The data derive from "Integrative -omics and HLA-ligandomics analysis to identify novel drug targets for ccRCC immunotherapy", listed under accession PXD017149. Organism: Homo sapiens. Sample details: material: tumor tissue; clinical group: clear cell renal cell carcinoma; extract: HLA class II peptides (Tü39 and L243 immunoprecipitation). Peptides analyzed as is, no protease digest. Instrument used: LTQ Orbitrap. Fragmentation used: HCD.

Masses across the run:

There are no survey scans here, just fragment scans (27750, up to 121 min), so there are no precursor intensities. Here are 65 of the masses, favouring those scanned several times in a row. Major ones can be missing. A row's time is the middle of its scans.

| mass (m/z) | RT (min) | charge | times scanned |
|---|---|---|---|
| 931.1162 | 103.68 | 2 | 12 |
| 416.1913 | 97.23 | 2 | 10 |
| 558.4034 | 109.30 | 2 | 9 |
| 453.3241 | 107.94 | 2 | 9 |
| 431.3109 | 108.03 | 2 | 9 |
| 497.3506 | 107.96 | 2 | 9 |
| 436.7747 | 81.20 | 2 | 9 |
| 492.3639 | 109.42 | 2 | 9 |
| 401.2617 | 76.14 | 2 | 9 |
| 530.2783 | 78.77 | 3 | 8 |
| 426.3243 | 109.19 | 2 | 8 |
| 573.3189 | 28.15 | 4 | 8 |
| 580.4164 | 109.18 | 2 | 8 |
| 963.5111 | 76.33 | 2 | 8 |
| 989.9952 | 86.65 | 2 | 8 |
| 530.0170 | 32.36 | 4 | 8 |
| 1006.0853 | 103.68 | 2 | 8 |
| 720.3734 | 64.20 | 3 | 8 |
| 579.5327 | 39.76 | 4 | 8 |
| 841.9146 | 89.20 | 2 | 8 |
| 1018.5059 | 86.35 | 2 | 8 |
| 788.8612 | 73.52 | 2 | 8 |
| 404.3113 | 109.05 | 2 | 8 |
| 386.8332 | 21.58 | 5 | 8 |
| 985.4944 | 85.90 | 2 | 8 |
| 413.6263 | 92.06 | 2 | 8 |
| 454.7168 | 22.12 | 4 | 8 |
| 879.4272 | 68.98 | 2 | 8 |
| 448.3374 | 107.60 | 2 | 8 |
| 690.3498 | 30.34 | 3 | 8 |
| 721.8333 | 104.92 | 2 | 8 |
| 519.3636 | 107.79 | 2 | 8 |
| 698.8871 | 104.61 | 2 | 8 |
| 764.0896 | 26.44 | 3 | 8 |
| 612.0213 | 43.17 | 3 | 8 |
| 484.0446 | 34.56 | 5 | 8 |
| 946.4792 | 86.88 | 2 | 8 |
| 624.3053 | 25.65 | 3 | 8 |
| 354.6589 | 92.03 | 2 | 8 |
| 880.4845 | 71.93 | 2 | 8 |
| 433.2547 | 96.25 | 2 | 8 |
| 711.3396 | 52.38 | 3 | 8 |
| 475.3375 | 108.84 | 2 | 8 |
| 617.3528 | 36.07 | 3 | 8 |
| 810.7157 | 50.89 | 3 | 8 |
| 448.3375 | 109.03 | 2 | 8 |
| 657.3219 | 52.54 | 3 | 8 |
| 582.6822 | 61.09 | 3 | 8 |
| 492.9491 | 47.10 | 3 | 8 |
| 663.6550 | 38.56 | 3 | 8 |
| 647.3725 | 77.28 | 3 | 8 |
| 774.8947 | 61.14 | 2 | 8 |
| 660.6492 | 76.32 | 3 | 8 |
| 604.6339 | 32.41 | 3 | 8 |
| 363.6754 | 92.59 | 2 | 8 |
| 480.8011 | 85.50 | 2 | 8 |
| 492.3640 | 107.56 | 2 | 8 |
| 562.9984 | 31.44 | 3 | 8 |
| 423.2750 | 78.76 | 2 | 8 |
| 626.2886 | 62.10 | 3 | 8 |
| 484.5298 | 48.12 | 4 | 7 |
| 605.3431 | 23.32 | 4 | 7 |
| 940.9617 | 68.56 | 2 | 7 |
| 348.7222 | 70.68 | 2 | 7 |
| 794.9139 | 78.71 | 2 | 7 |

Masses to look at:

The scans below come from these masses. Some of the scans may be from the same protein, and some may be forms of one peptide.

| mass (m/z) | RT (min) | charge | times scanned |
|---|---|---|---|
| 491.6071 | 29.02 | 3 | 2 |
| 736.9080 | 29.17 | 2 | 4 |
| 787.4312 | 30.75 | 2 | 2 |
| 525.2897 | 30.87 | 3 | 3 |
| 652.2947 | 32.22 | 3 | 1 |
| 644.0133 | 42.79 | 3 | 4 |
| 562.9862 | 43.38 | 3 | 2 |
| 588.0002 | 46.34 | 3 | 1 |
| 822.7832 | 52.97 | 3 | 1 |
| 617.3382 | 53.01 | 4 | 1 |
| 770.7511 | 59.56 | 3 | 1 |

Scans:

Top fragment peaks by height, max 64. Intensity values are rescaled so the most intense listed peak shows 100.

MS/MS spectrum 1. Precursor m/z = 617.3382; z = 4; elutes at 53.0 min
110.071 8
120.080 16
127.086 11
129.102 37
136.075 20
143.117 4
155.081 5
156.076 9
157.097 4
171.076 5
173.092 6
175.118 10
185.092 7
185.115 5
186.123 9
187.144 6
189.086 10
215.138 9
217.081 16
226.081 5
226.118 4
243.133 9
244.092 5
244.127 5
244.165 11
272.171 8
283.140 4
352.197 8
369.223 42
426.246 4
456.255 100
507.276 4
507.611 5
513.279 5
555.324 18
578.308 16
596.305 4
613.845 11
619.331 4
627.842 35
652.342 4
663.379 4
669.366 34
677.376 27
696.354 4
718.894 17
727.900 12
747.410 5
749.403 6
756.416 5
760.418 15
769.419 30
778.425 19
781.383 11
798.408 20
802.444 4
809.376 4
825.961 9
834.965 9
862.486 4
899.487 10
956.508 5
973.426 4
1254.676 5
What each peak is: 175.118 (y1 +R) | 272.171 (y2 +P) | 369.223 (y3 +P) | 185.115 (y3^2+) | 456.255 (y4 +S) | 555.324 (y5 +V) | 669.366 (y6 +N) | 798.408 (y7 +E) | 244.127 (b2 +KD) | 173.092 (b3^2+ +T) | 802.444 (b7) | 899.487 (b8 +P) | 578.308 (b11^2+ +AQG) | 1254.676 (b12 +V) | 627.842 (b12^2+) | 677.376 (b13^2+ +V) | 727.900 (b14^2+ +T) | 778.425 (b15^2+ +T) | 834.965 (b16^2+ +L) | 956.508 (b18^2+ +EN) | 352.197 (y3-NH3) | 652.342 (y6-NH3) | 781.383 (y7-NH3) | 226.118 (b2-H2O) | 619.331 (b12-NH3^2+) | 718.894 (b14-H2O^2+) | 769.419 (b15-H2O^2+) | 825.961 (b16-H2O^2+) | 129.102 (GV-CO internal) | 157.097 (GV internal) | 171.076 (TS-H2O internal) | 185.092 (SP internal) | 187.144 (TL-CO internal) | 189.086 (TS internal) | 215.138 (TL internal) | 217.081 (DT internal) | 226.081 (EN-H2O internal) | 243.133 (LE internal) | 244.092 (EN internal)
Best hit: KDTLTSRPAQGVVTTLENVSPPR, 0.99
Source protein: Fibronectin (FN1, P02751)

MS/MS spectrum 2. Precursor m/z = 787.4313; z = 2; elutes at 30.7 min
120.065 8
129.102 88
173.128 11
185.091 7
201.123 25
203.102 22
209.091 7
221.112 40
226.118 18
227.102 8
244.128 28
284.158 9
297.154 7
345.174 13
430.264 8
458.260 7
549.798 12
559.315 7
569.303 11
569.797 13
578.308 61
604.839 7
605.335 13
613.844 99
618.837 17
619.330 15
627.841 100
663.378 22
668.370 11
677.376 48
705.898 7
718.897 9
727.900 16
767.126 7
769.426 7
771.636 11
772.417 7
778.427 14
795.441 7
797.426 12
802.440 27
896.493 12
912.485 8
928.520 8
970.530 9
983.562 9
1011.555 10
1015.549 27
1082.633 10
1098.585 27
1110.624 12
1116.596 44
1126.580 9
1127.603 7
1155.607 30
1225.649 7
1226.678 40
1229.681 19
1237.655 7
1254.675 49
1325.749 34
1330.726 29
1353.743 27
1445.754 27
Compared with scan 1, this peptide measures about 892.48 Da lighter. Shared peaks include scan 1's b2, b7, b11^2+, b12, b12^2+, b13^2+ and b14^2+.
What each peak is: 120.065 (y1 +T) | 221.112 (y2 +T) | 772.417 (y8) | 928.520 (y9 +R) | 1015.549 (y10 +S) | 1116.596 (y11 +T) | 1229.681 (y12 +L) | 1330.726 (y13 +T) | 1445.754 (y14 +D) | 244.128 (b2 +KD) | 345.174 (b3 +T) | 458.260 (b4 +L) | 802.440 (b7 +TSR) | 970.530 (b9 +PA) | 1098.585 (b10 +Q) | 549.798 (b10^2+) | 1155.607 (b11 +G) | 578.308 (b11^2+) | 1254.675 (b12 +V) | 627.841 (b12^2+) | 1353.743 (b13 +V) | 677.376 (b13^2+) | 727.900 (b14^2+ +T) | 203.102 (y2-H2O) | 226.118 (b2-H2O) | 227.102 (b2-NH3) | 569.303 (b11-H2O^2+) | 569.797 (b11-NH3^2+) | 1237.655 (b12-NH3) | 618.837 (b12-H2O^2+) | 619.330 (b12-NH3^2+) | 668.370 (b13-H2O^2+) | 718.897 (b14-H2O^2+) | 430.264 (a4) | 1226.678 (a12) | 1325.749 (a13) | 778.427 (p-H2O^2+) | 173.128 (VT-CO internal) | 201.123 (VT internal) | 297.154 (PAQ internal)
Best hit: KDTLTSRPAQGVVTT, 0.99
Source protein: Fibronectin (FN1, P02751)

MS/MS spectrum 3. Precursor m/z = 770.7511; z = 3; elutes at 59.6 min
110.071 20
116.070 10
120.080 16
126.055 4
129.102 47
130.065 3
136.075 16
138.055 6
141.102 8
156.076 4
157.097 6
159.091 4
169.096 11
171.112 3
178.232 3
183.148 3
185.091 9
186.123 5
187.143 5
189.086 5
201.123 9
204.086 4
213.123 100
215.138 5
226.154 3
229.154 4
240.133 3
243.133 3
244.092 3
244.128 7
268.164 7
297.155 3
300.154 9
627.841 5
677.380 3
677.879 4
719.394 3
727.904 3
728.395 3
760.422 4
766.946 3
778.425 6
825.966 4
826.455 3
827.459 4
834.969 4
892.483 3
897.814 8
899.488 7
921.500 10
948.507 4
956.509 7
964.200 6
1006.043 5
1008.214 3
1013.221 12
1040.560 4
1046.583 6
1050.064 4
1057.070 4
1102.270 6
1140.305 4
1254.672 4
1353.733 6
Against scan 1, the neutral mass is about 156.09 Da lighter. The peaks in common include that scan's b8, b12, b12^2+, b13^2+, b14^2+, b15^2+, b16^2+ and b18^2+.
What each peak is: 116.070 (y1 +P) | 213.123 (y2 +P) | 300.154 (y3 +S) | 244.128 (b2 +KD) | 899.488 (b8) | 1254.672 (b12) | 627.841 (b12^2+) | 1353.733 (b13 +V) | 677.380 (b13^2+) | 727.904 (b14^2+ +T) | 778.425 (b15^2+ +T) | 834.969 (b16^2+ +L) | 956.509 (b18^2+ +EN) | 1006.043 (b19^2+ +V) | 719.394 (b14-NH3^2+) | 825.966 (b16-H2O^2+) | 826.455 (b16-NH3^2+) | 1040.560 (b20-H2O^2+) | 297.155 (PAQ internal) | 677.879 (b13^2+ 13C)
Best hit: KDTLTSRPAQGVVTTLENVSPP, 0.99
Source protein: Fibronectin (FN1, P02751)

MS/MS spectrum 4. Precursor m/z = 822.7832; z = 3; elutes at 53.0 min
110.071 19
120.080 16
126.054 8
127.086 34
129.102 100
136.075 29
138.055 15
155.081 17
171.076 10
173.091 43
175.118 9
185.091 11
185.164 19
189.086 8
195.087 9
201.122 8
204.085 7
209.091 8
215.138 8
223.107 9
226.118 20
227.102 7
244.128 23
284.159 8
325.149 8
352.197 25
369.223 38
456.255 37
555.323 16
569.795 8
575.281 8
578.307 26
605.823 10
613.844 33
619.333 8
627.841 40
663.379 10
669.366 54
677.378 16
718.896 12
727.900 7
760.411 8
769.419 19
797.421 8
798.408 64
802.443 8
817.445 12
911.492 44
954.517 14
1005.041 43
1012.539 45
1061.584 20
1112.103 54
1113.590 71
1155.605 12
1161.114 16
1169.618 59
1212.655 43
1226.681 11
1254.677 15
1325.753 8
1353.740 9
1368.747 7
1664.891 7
The same neutral mass as scan 1, in a different charge state and at about the same time. Shared peaks include scan 1's b13^2+, b14^2+, y1, y3, y4, y5, y6 and y7.
What each peak is: 175.118 (y1 +R) | 369.223 (y3 +PP) | 456.255 (y4 +S) | 555.323 (y5 +V) | 669.366 (y6 +N) | 798.408 (y7 +E) | 911.492 (y8 +L) | 1012.539 (y9 +T) | 1113.590 (y10 +T) | 1212.655 (y11 +V) | 1368.747 (y13 +GV) | 1664.891 (y16 +PAQ) | 954.517 (y18^2+ +SR) | 1005.041 (y19^2+ +T) | 1061.584 (y20^2+ +L) | 1112.103 (y21^2+ +T) | 1169.618 (y22^2+ +D) | 244.128 (b2 +KD) | 173.091 (b3^2+ +T) | 802.443 (b7) | 1155.605 (b11) | 578.307 (b11^2+) | 1254.677 (b12 +V) | 627.841 (b12^2+) | 1353.740 (b13 +V) | 677.378 (b13^2+) | 727.900 (b14^2+ +T) | 352.197 (y3-NH3) | 1161.114 (y22-NH3^2+) | 226.118 (b2-H2O) | 227.102 (b2-NH3) | 569.795 (b11-NH3^2+) | 619.333 (b12-NH3^2+) | 718.896 (b14-H2O^2+) | 769.419 (b15-H2O^2+) | 1226.681 (a12) | 1325.753 (a13) | 171.076 (TS-H2O internal) | 185.091 (SP internal) | 189.086 (TS internal) | 201.122 (VT internal) | 215.138 (TL internal) | 284.159 (VSP internal)
Best hit: KDTLTSRPAQGVVTTLENVSPPR, 0.99
Source protein: Fibronectin (FN1, P02751)

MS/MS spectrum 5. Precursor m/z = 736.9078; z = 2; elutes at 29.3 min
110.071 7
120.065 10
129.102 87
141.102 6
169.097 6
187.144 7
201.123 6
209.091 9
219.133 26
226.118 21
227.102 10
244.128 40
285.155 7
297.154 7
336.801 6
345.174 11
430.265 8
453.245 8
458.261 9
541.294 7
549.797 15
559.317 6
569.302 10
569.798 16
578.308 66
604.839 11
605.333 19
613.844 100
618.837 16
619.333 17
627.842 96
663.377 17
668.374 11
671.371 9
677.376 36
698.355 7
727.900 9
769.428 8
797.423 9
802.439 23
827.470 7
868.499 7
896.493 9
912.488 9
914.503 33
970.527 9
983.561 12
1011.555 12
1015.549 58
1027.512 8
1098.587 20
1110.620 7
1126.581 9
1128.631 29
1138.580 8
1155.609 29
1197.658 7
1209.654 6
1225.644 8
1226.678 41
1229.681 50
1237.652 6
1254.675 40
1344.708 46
Against scan 2, this peptide measures about 101.05 Da lighter. Recurring here: scan 2's b10, b10^2+, b11, b11^2+, b12, b12^2+, b13^2+ and y1. Moved by the same mass: that scan's y8 to 671.371 (y7 here), y9 to 827.470 (y8 here), y10 to 914.503 (y9 here), y11 to 1015.549 (y10 here), y12 to 1128.631 (y11 here).
What each peak is: 120.065 (y1 +T) | 219.133 (y2 +V) | 671.371 (y7) | 827.470 (y8 +R) | 914.503 (y9 +S) | 1015.549 (y10 +T) | 1128.631 (y11 +L) | 1229.681 (y12 +T) | 1344.708 (y13 +D) | 244.128 (b2 +KD) | 345.174 (b3 +T) | 458.261 (b4 +L) | 802.439 (b7 +TSR) | 970.527 (b9 +PA) | 1098.587 (b10 +Q) | 549.797 (b10^2+) | 1155.609 (b11 +G) | 578.308 (b11^2+) | 1254.675 (b12 +V) | 627.842 (b12^2+) | 677.376 (b13^2+ +V) | 201.123 (y2-H2O) | 896.493 (y9-H2O) | 1110.620 (y11-H2O) | 226.118 (b2-H2O) | 227.102 (b2-NH3) | 541.294 (b5-H2O) | 1138.580 (b11-NH3) | 569.302 (b11-H2O^2+) | 569.798 (b11-NH3^2+) | 1237.652 (b12-NH3) | 618.837 (b12-H2O^2+) | 619.333 (b12-NH3^2+) | 668.374 (b13-H2O^2+) | 430.265 (a4) | 1226.678 (a12) | 727.900 (p-H2O^2+) | 141.102 (PA-CO internal) | 169.097 (PA internal) | 285.155 (QGV internal) | 297.154 (PAQ internal) | 453.245 (PAQGV internal)
Best hit: KDTLTSRPAQGVVT, 0.99
Source protein: Fibronectin (FN1, P02751)

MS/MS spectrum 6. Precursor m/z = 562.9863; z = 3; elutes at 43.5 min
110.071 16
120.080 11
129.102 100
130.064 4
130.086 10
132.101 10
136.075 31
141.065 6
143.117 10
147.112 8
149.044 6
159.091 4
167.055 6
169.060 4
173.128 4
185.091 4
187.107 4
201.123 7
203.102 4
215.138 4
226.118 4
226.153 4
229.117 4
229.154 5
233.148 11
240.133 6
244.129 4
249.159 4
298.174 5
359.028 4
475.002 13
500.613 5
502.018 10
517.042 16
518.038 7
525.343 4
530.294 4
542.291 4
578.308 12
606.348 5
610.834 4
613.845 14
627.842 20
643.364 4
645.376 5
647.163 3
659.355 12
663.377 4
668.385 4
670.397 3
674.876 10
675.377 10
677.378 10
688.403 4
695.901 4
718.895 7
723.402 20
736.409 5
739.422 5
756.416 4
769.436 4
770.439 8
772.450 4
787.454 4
Compared with scan 2, the neutral mass is about 113.09 Da heavier. Shared peaks include that scan's b2, b11^2+, b12^2+ and b13^2+. Moved by the same mass: that scan's y1 to 233.148 (y2 here).
What each peak is: 132.101 (y1 +L) | 233.148 (y2 +T) | 244.129 (b2 +KD) | 578.308 (b11^2+) | 627.842 (b12^2+ +V) | 677.378 (b13^2+ +V) | 215.138 (y2-H2O) | 770.439 (y8-H2O) | 663.377 (y13-NH3^2+) | 226.118 (b2-H2O) | 718.895 (b14-H2O^2+)
Best hit: KDTLTSRPAQGVVTTL, 0.90
Source protein: Fibronectin (FN1, P02751)

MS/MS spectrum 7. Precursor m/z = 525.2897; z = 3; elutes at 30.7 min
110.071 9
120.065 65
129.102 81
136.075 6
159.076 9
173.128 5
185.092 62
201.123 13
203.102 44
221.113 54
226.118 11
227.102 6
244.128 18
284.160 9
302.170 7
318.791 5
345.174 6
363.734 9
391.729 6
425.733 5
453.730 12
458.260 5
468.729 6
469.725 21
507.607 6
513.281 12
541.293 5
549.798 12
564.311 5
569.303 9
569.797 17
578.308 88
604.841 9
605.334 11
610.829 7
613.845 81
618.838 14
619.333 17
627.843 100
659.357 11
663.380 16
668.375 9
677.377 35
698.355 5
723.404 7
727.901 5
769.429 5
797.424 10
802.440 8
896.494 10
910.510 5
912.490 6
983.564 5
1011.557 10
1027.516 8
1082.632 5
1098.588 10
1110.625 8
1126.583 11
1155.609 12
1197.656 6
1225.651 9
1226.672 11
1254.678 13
The same neutral mass as scan 2, in a different charge state and at about the same time. Shared peaks include scan 2's b11, b11^2+, b12, b12^2+, b13^2+, b14^2+, y1 and y2.
What each peak is: 120.065 (y1 +T) | 221.113 (y2 +T) | 244.128 (b2 +KD) | 345.174 (b3 +T) | 458.260 (b4 +L) | 802.440 (b7 +TSR) | 1098.588 (b10 +PAQ) | 549.798 (b10^2+) | 1155.609 (b11 +G) | 578.308 (b11^2+) | 1254.678 (b12 +V) | 627.843 (b12^2+) | 677.377 (b13^2+ +V) | 727.901 (b14^2+ +T) | 203.102 (y2-H2O) | 302.170 (y3-H2O) | 910.510 (y9-H2O) | 226.118 (b2-H2O) | 227.102 (b2-NH3) | 541.293 (b5-H2O) | 569.303 (b11-H2O^2+) | 569.797 (b11-NH3^2+) | 618.838 (b12-H2O^2+) | 619.333 (b12-NH3^2+) | 668.375 (b13-H2O^2+) | 173.128 (VT-CO internal) | 201.123 (VT internal)
Best hit: KDTLTSRPAQGVVTT, 0.99
Source protein: Fibronectin (FN1, P02751)

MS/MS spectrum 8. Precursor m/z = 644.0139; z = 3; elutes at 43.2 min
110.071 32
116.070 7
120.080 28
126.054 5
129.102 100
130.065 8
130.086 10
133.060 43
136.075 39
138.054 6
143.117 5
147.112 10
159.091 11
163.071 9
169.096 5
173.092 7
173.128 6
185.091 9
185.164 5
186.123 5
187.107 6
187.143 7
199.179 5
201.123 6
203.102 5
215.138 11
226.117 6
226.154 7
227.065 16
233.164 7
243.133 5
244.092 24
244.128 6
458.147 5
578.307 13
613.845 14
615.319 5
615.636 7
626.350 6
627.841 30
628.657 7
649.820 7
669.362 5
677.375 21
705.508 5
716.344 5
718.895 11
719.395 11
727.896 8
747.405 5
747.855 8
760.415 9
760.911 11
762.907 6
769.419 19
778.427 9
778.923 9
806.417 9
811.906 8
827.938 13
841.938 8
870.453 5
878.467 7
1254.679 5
Relative to scan 6, this peptide measures about 243.08 Da heavier. Recurring here: scan 6's b2, b11^2+, b12^2+ and b13^2+.
What each peak is: 133.060 (y1 +N) | 244.128 (b2 +KD) | 173.092 (b3^2+ +T) | 578.307 (b11^2+) | 1254.679 (b12 +V) | 627.841 (b12^2+) | 677.375 (b13^2+ +V) | 727.896 (b14^2+ +T) | 778.427 (b15^2+ +T) | 244.092 (y2-H2O) | 226.117 (b2-H2O) | 718.895 (b14-H2O^2+) | 769.419 (b15-H2O^2+) | 719.395 (b14-H2O^2+ 13C) | 778.923 (b15^2+ 13C)
Best hit: KDTLTSRPAQGVVTTLEN, 0.90
Source protein: Fibronectin (FN1, P02751)

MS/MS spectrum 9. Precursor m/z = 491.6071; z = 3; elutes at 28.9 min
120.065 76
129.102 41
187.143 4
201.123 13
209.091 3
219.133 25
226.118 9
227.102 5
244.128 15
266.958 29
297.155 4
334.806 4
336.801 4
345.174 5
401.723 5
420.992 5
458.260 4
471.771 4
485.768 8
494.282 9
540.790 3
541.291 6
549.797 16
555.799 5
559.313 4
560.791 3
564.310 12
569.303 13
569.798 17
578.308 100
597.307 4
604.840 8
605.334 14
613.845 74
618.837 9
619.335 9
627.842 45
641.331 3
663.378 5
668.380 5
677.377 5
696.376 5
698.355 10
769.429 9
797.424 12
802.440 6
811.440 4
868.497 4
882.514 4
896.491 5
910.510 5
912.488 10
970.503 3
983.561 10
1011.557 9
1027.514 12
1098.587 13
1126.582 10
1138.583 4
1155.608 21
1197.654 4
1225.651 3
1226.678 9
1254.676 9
Same neutral mass as scan 5, in a different charge state and at about the same time. Shared peaks include scan 5's b10^2+, b11, b11^2+, b12, b12^2+, b13^2+, y1 and y2.
What each peak is: 120.065 (y1 +T) | 219.133 (y2 +V) | 244.128 (b2 +KD) | 345.174 (b3 +T) | 458.260 (b4 +L) | 802.440 (b7 +TSR) | 401.723 (b7^2+) | 485.768 (b9^2+ +PA) | 1098.587 (b10 +Q) | 549.797 (b10^2+) | 1155.608 (b11 +G) | 578.308 (b11^2+) | 1254.676 (b12 +V) | 627.842 (b12^2+) | 677.377 (b13^2+ +V) | 201.123 (y2-H2O) | 896.491 (y9-H2O) | 226.118 (b2-H2O) | 227.102 (b2-NH3) | 541.291 (b5-H2O) | 540.790 (b10-H2O^2+) | 1138.583 (b11-NH3) | 569.303 (b11-H2O^2+) | 569.798 (b11-NH3^2+) | 618.837 (b12-H2O^2+) | 619.335 (b12-NH3^2+) | 1226.678 (a12) | 297.155 (PAQ internal)
Best hit: KDTLTSRPAQGVVT, 0.99
Source protein: Fibronectin (FN1, P02751)

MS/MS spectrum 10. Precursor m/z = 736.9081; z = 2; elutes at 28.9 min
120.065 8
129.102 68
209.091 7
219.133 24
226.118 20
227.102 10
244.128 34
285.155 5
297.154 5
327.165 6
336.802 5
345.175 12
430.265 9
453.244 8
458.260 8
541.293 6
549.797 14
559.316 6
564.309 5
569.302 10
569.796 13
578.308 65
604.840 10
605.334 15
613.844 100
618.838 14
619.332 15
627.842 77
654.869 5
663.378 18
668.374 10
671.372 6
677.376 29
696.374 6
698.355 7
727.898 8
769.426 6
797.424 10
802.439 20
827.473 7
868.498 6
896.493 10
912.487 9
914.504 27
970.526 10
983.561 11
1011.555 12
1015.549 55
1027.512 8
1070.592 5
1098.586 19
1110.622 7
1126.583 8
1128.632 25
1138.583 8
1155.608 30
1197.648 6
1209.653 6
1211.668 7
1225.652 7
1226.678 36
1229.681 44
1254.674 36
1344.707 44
The same precursor as scan 5 and at about the same time. Recurring here: that scan's y2, y7, y8, y9, y10, y11, y12 and y13.
What each peak is: 120.065 (y1 +T) | 219.133 (y2 +V) | 671.372 (y7) | 827.473 (y8 +R) | 914.504 (y9 +S) | 1015.549 (y10 +T) | 1128.632 (y11 +L) | 1229.681 (y12 +T) | 1344.707 (y13 +D) | 244.128 (b2 +KD) | 345.175 (b3 +T) | 458.260 (b4 +L) | 802.439 (b7 +TSR) | 970.526 (b9 +PA) | 1098.586 (b10 +Q) | 549.797 (b10^2+) | 1155.608 (b11 +G) | 578.308 (b11^2+) | 1254.674 (b12 +V) | 627.842 (b12^2+) | 677.376 (b13^2+ +V) | 896.493 (y9-H2O) | 1110.622 (y11-H2O) | 1211.668 (y12-H2O) | 226.118 (b2-H2O) | 227.102 (b2-NH3) | 327.165 (b3-H2O) | 541.293 (b5-H2O) | 1138.583 (b11-NH3) | 569.302 (b11-H2O^2+) | 569.796 (b11-NH3^2+) | 618.838 (b12-H2O^2+) | 619.332 (b12-NH3^2+) | 668.374 (b13-H2O^2+) | 430.265 (a4) | 1070.592 (a10) | 1226.678 (a12) | 727.898 (p-H2O^2+) | 285.155 (QGV internal) | 297.154 (PAQ internal) | 453.244 (PAQGV internal)
Best hit: KDTLTSRPAQGVVT, 0.99
Source protein: Fibronectin (FN1, P02751)

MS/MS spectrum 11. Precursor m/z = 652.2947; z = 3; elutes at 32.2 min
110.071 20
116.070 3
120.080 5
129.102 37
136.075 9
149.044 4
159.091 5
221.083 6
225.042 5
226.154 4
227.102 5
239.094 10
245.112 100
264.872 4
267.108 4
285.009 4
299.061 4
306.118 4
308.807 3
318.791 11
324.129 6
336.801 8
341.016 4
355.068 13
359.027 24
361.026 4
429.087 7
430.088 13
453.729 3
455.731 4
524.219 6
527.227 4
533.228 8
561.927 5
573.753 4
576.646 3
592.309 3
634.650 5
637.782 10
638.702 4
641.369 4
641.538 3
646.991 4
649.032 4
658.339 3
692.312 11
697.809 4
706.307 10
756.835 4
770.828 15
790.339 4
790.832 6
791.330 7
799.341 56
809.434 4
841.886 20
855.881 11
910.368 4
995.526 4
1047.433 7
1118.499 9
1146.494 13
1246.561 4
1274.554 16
What each peak is: 245.112 (y2 +PE) | 706.307 (b5) | 910.368 (b7 +TC) | 1047.433 (b8 +H) | 524.219 (b8^2+) | 1146.494 (b9 +V) | 573.753 (b9^2+) | 1274.554 (b10 +Q) | 637.782 (b10^2+) | 770.828 (b12^2+ +HE) | 799.341 (b13^2+ +G) | 855.881 (b14^2+ +L) | 227.102 (y2-H2O) | 790.339 (b6-NH3) | 790.832 (b13-NH3^2+) | 1118.499 (a9) | 1246.561 (a10) | 267.108 (HE internal) | 306.118 (HEG-H2O internal) | 324.129 (HEG internal) | 110.071 (H immonium) | 136.075 (Y immonium) | 791.330 (b13-NH3^2+ 13C)
Best hit: EEQRYTCHVQHEGLPE, 0.99
Source protein: HLA class I histocompatibility antigen, alpha chain E (HLA-E, P13747) (or a close relative)

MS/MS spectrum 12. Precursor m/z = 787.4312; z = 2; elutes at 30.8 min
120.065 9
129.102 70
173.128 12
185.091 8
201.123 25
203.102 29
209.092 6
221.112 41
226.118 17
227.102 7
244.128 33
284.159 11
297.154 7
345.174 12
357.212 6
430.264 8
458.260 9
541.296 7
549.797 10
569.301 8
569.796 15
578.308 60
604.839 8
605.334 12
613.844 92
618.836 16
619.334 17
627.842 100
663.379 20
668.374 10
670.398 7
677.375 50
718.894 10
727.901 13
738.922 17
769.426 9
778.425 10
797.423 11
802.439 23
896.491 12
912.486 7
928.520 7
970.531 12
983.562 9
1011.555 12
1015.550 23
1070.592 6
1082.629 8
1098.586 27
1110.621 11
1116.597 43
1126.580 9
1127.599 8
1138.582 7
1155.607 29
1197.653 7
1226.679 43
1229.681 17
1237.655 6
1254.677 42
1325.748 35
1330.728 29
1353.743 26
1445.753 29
The same precursor as scan 2 and at about the same time. Shared peaks include scan 2's y1, y2, y9, y10, y11, y12, y13 and y14.
What each peak is: 120.065 (y1 +T) | 221.112 (y2 +T) | 928.520 (y9) | 1015.550 (y10 +S) | 1116.597 (y11 +T) | 1229.681 (y12 +L) | 1330.728 (y13 +T) | 1445.753 (y14 +D) | 244.128 (b2 +KD) | 345.174 (b3 +T) | 458.260 (b4 +L) | 802.439 (b7 +TSR) | 970.531 (b9 +PA) | 1098.586 (b10 +Q) | 549.797 (b10^2+) | 1155.607 (b11 +G) | 578.308 (b11^2+) | 1254.677 (b12 +V) | 627.842 (b12^2+) | 1353.743 (b13 +V) | 677.375 (b13^2+) | 727.901 (b14^2+ +T) | 203.102 (y2-H2O) | 226.118 (b2-H2O) | 227.102 (b2-NH3) | 541.296 (b5-H2O) | 1138.582 (b11-NH3) | 569.301 (b11-H2O^2+) | 569.796 (b11-NH3^2+) | 1237.655 (b12-NH3) | 618.836 (b12-H2O^2+) | 619.334 (b12-NH3^2+) | 668.374 (b13-H2O^2+) | 718.894 (b14-H2O^2+) | 430.264 (a4) | 1070.592 (a10) | 1226.679 (a12) | 1325.748 (a13) | 778.425 (p-H2O^2+) | 173.128 (VT-CO internal) | 201.123 (VT internal) | 297.154 (PAQ internal) | 357.212 (GVVT internal)
Best hit: KDTLTSRPAQGVVTT, 0.99
Source protein: Fibronectin (FN1, P02751)

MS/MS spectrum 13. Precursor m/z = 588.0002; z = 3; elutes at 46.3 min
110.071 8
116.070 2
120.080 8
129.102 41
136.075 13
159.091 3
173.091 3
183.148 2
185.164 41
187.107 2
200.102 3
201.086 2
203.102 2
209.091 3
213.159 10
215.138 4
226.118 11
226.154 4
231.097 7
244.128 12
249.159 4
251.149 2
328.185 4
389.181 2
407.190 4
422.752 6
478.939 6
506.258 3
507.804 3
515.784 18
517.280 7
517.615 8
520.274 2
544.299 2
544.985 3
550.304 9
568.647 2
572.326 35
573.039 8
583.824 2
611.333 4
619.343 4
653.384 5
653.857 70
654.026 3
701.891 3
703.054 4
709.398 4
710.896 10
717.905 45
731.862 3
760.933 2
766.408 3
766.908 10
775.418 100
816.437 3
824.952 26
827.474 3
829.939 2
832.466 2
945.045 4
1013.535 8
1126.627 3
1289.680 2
What each peak is: 422.752 (y7^2+) | 515.784 (y9^2+ +GE) | 572.326 (y10^2+ +I) | 653.857 (y11^2+ +Y) | 717.905 (y12^2+ +K) | 478.939 (y12^3+) | 775.418 (y13^2+ +D) | 517.280 (y13^3+) | 824.952 (y14^2+ +V) | 550.304 (y14^3+) | 213.159 (b2 +IV) | 328.185 (b3 +D) | 619.343 (b5 +KY) | 827.474 (y7-NH3) | 1013.535 (y9-NH3) | 1126.627 (y10-NH3) | 1289.680 (y11-NH3) | 709.398 (y12-NH3^2+) | 766.408 (y13-H2O^2+) | 766.908 (y13-NH3^2+) | 816.437 (y14-NH3^2+) | 185.164 (a2) | 244.128 (DK internal) | 407.190 (DKY internal) | 506.258 (VDKY internal) | 520.274 (DKYI internal) | 136.075 (Y immonium) | 517.615 (y13^3+ 13C)
Best hit: IVDKYIGESARLIRE, 0.99
Source protein: 26S proteasome regulatory subunit 10B (PSMC6, P62333)

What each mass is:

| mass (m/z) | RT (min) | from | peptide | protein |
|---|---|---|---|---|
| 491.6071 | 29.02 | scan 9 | KDTLTSRPAQGVVT | FN1 |
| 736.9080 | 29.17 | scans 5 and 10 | KDTLTSRPAQGVVT | FN1 |
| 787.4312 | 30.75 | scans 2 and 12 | KDTLTSRPAQGVVTT | FN1 |
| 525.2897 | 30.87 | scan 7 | KDTLTSRPAQGVVTT | FN1 |
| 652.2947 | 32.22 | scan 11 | EEQRYTCHVQHEGLPE | HLA-E (or a close relative) |
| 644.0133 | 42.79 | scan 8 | KDTLTSRPAQGVVTTLEN | FN1 |
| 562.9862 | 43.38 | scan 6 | KDTLTSRPAQGVVTTL | FN1 |
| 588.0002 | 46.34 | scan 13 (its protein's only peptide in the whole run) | IVDKYIGESARLIRE | PSMC6 (rests on one peptide) |
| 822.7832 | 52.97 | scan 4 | KDTLTSRPAQGVVTTLENVSPPR | FN1 |
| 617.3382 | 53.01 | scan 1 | KDTLTSRPAQGVVTTLENVSPPR | FN1 |
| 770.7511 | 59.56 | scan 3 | KDTLTSRPAQGVVTTLENVSPP | FN1 |

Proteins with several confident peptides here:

- Scans 1, 2, 3, 4, 5, 6, 7, 8, 9, 10 and 12: 6 peptides of Fibronectin (FN1, P02751). These scans cover residues 1887-1909 of its 2477 residues.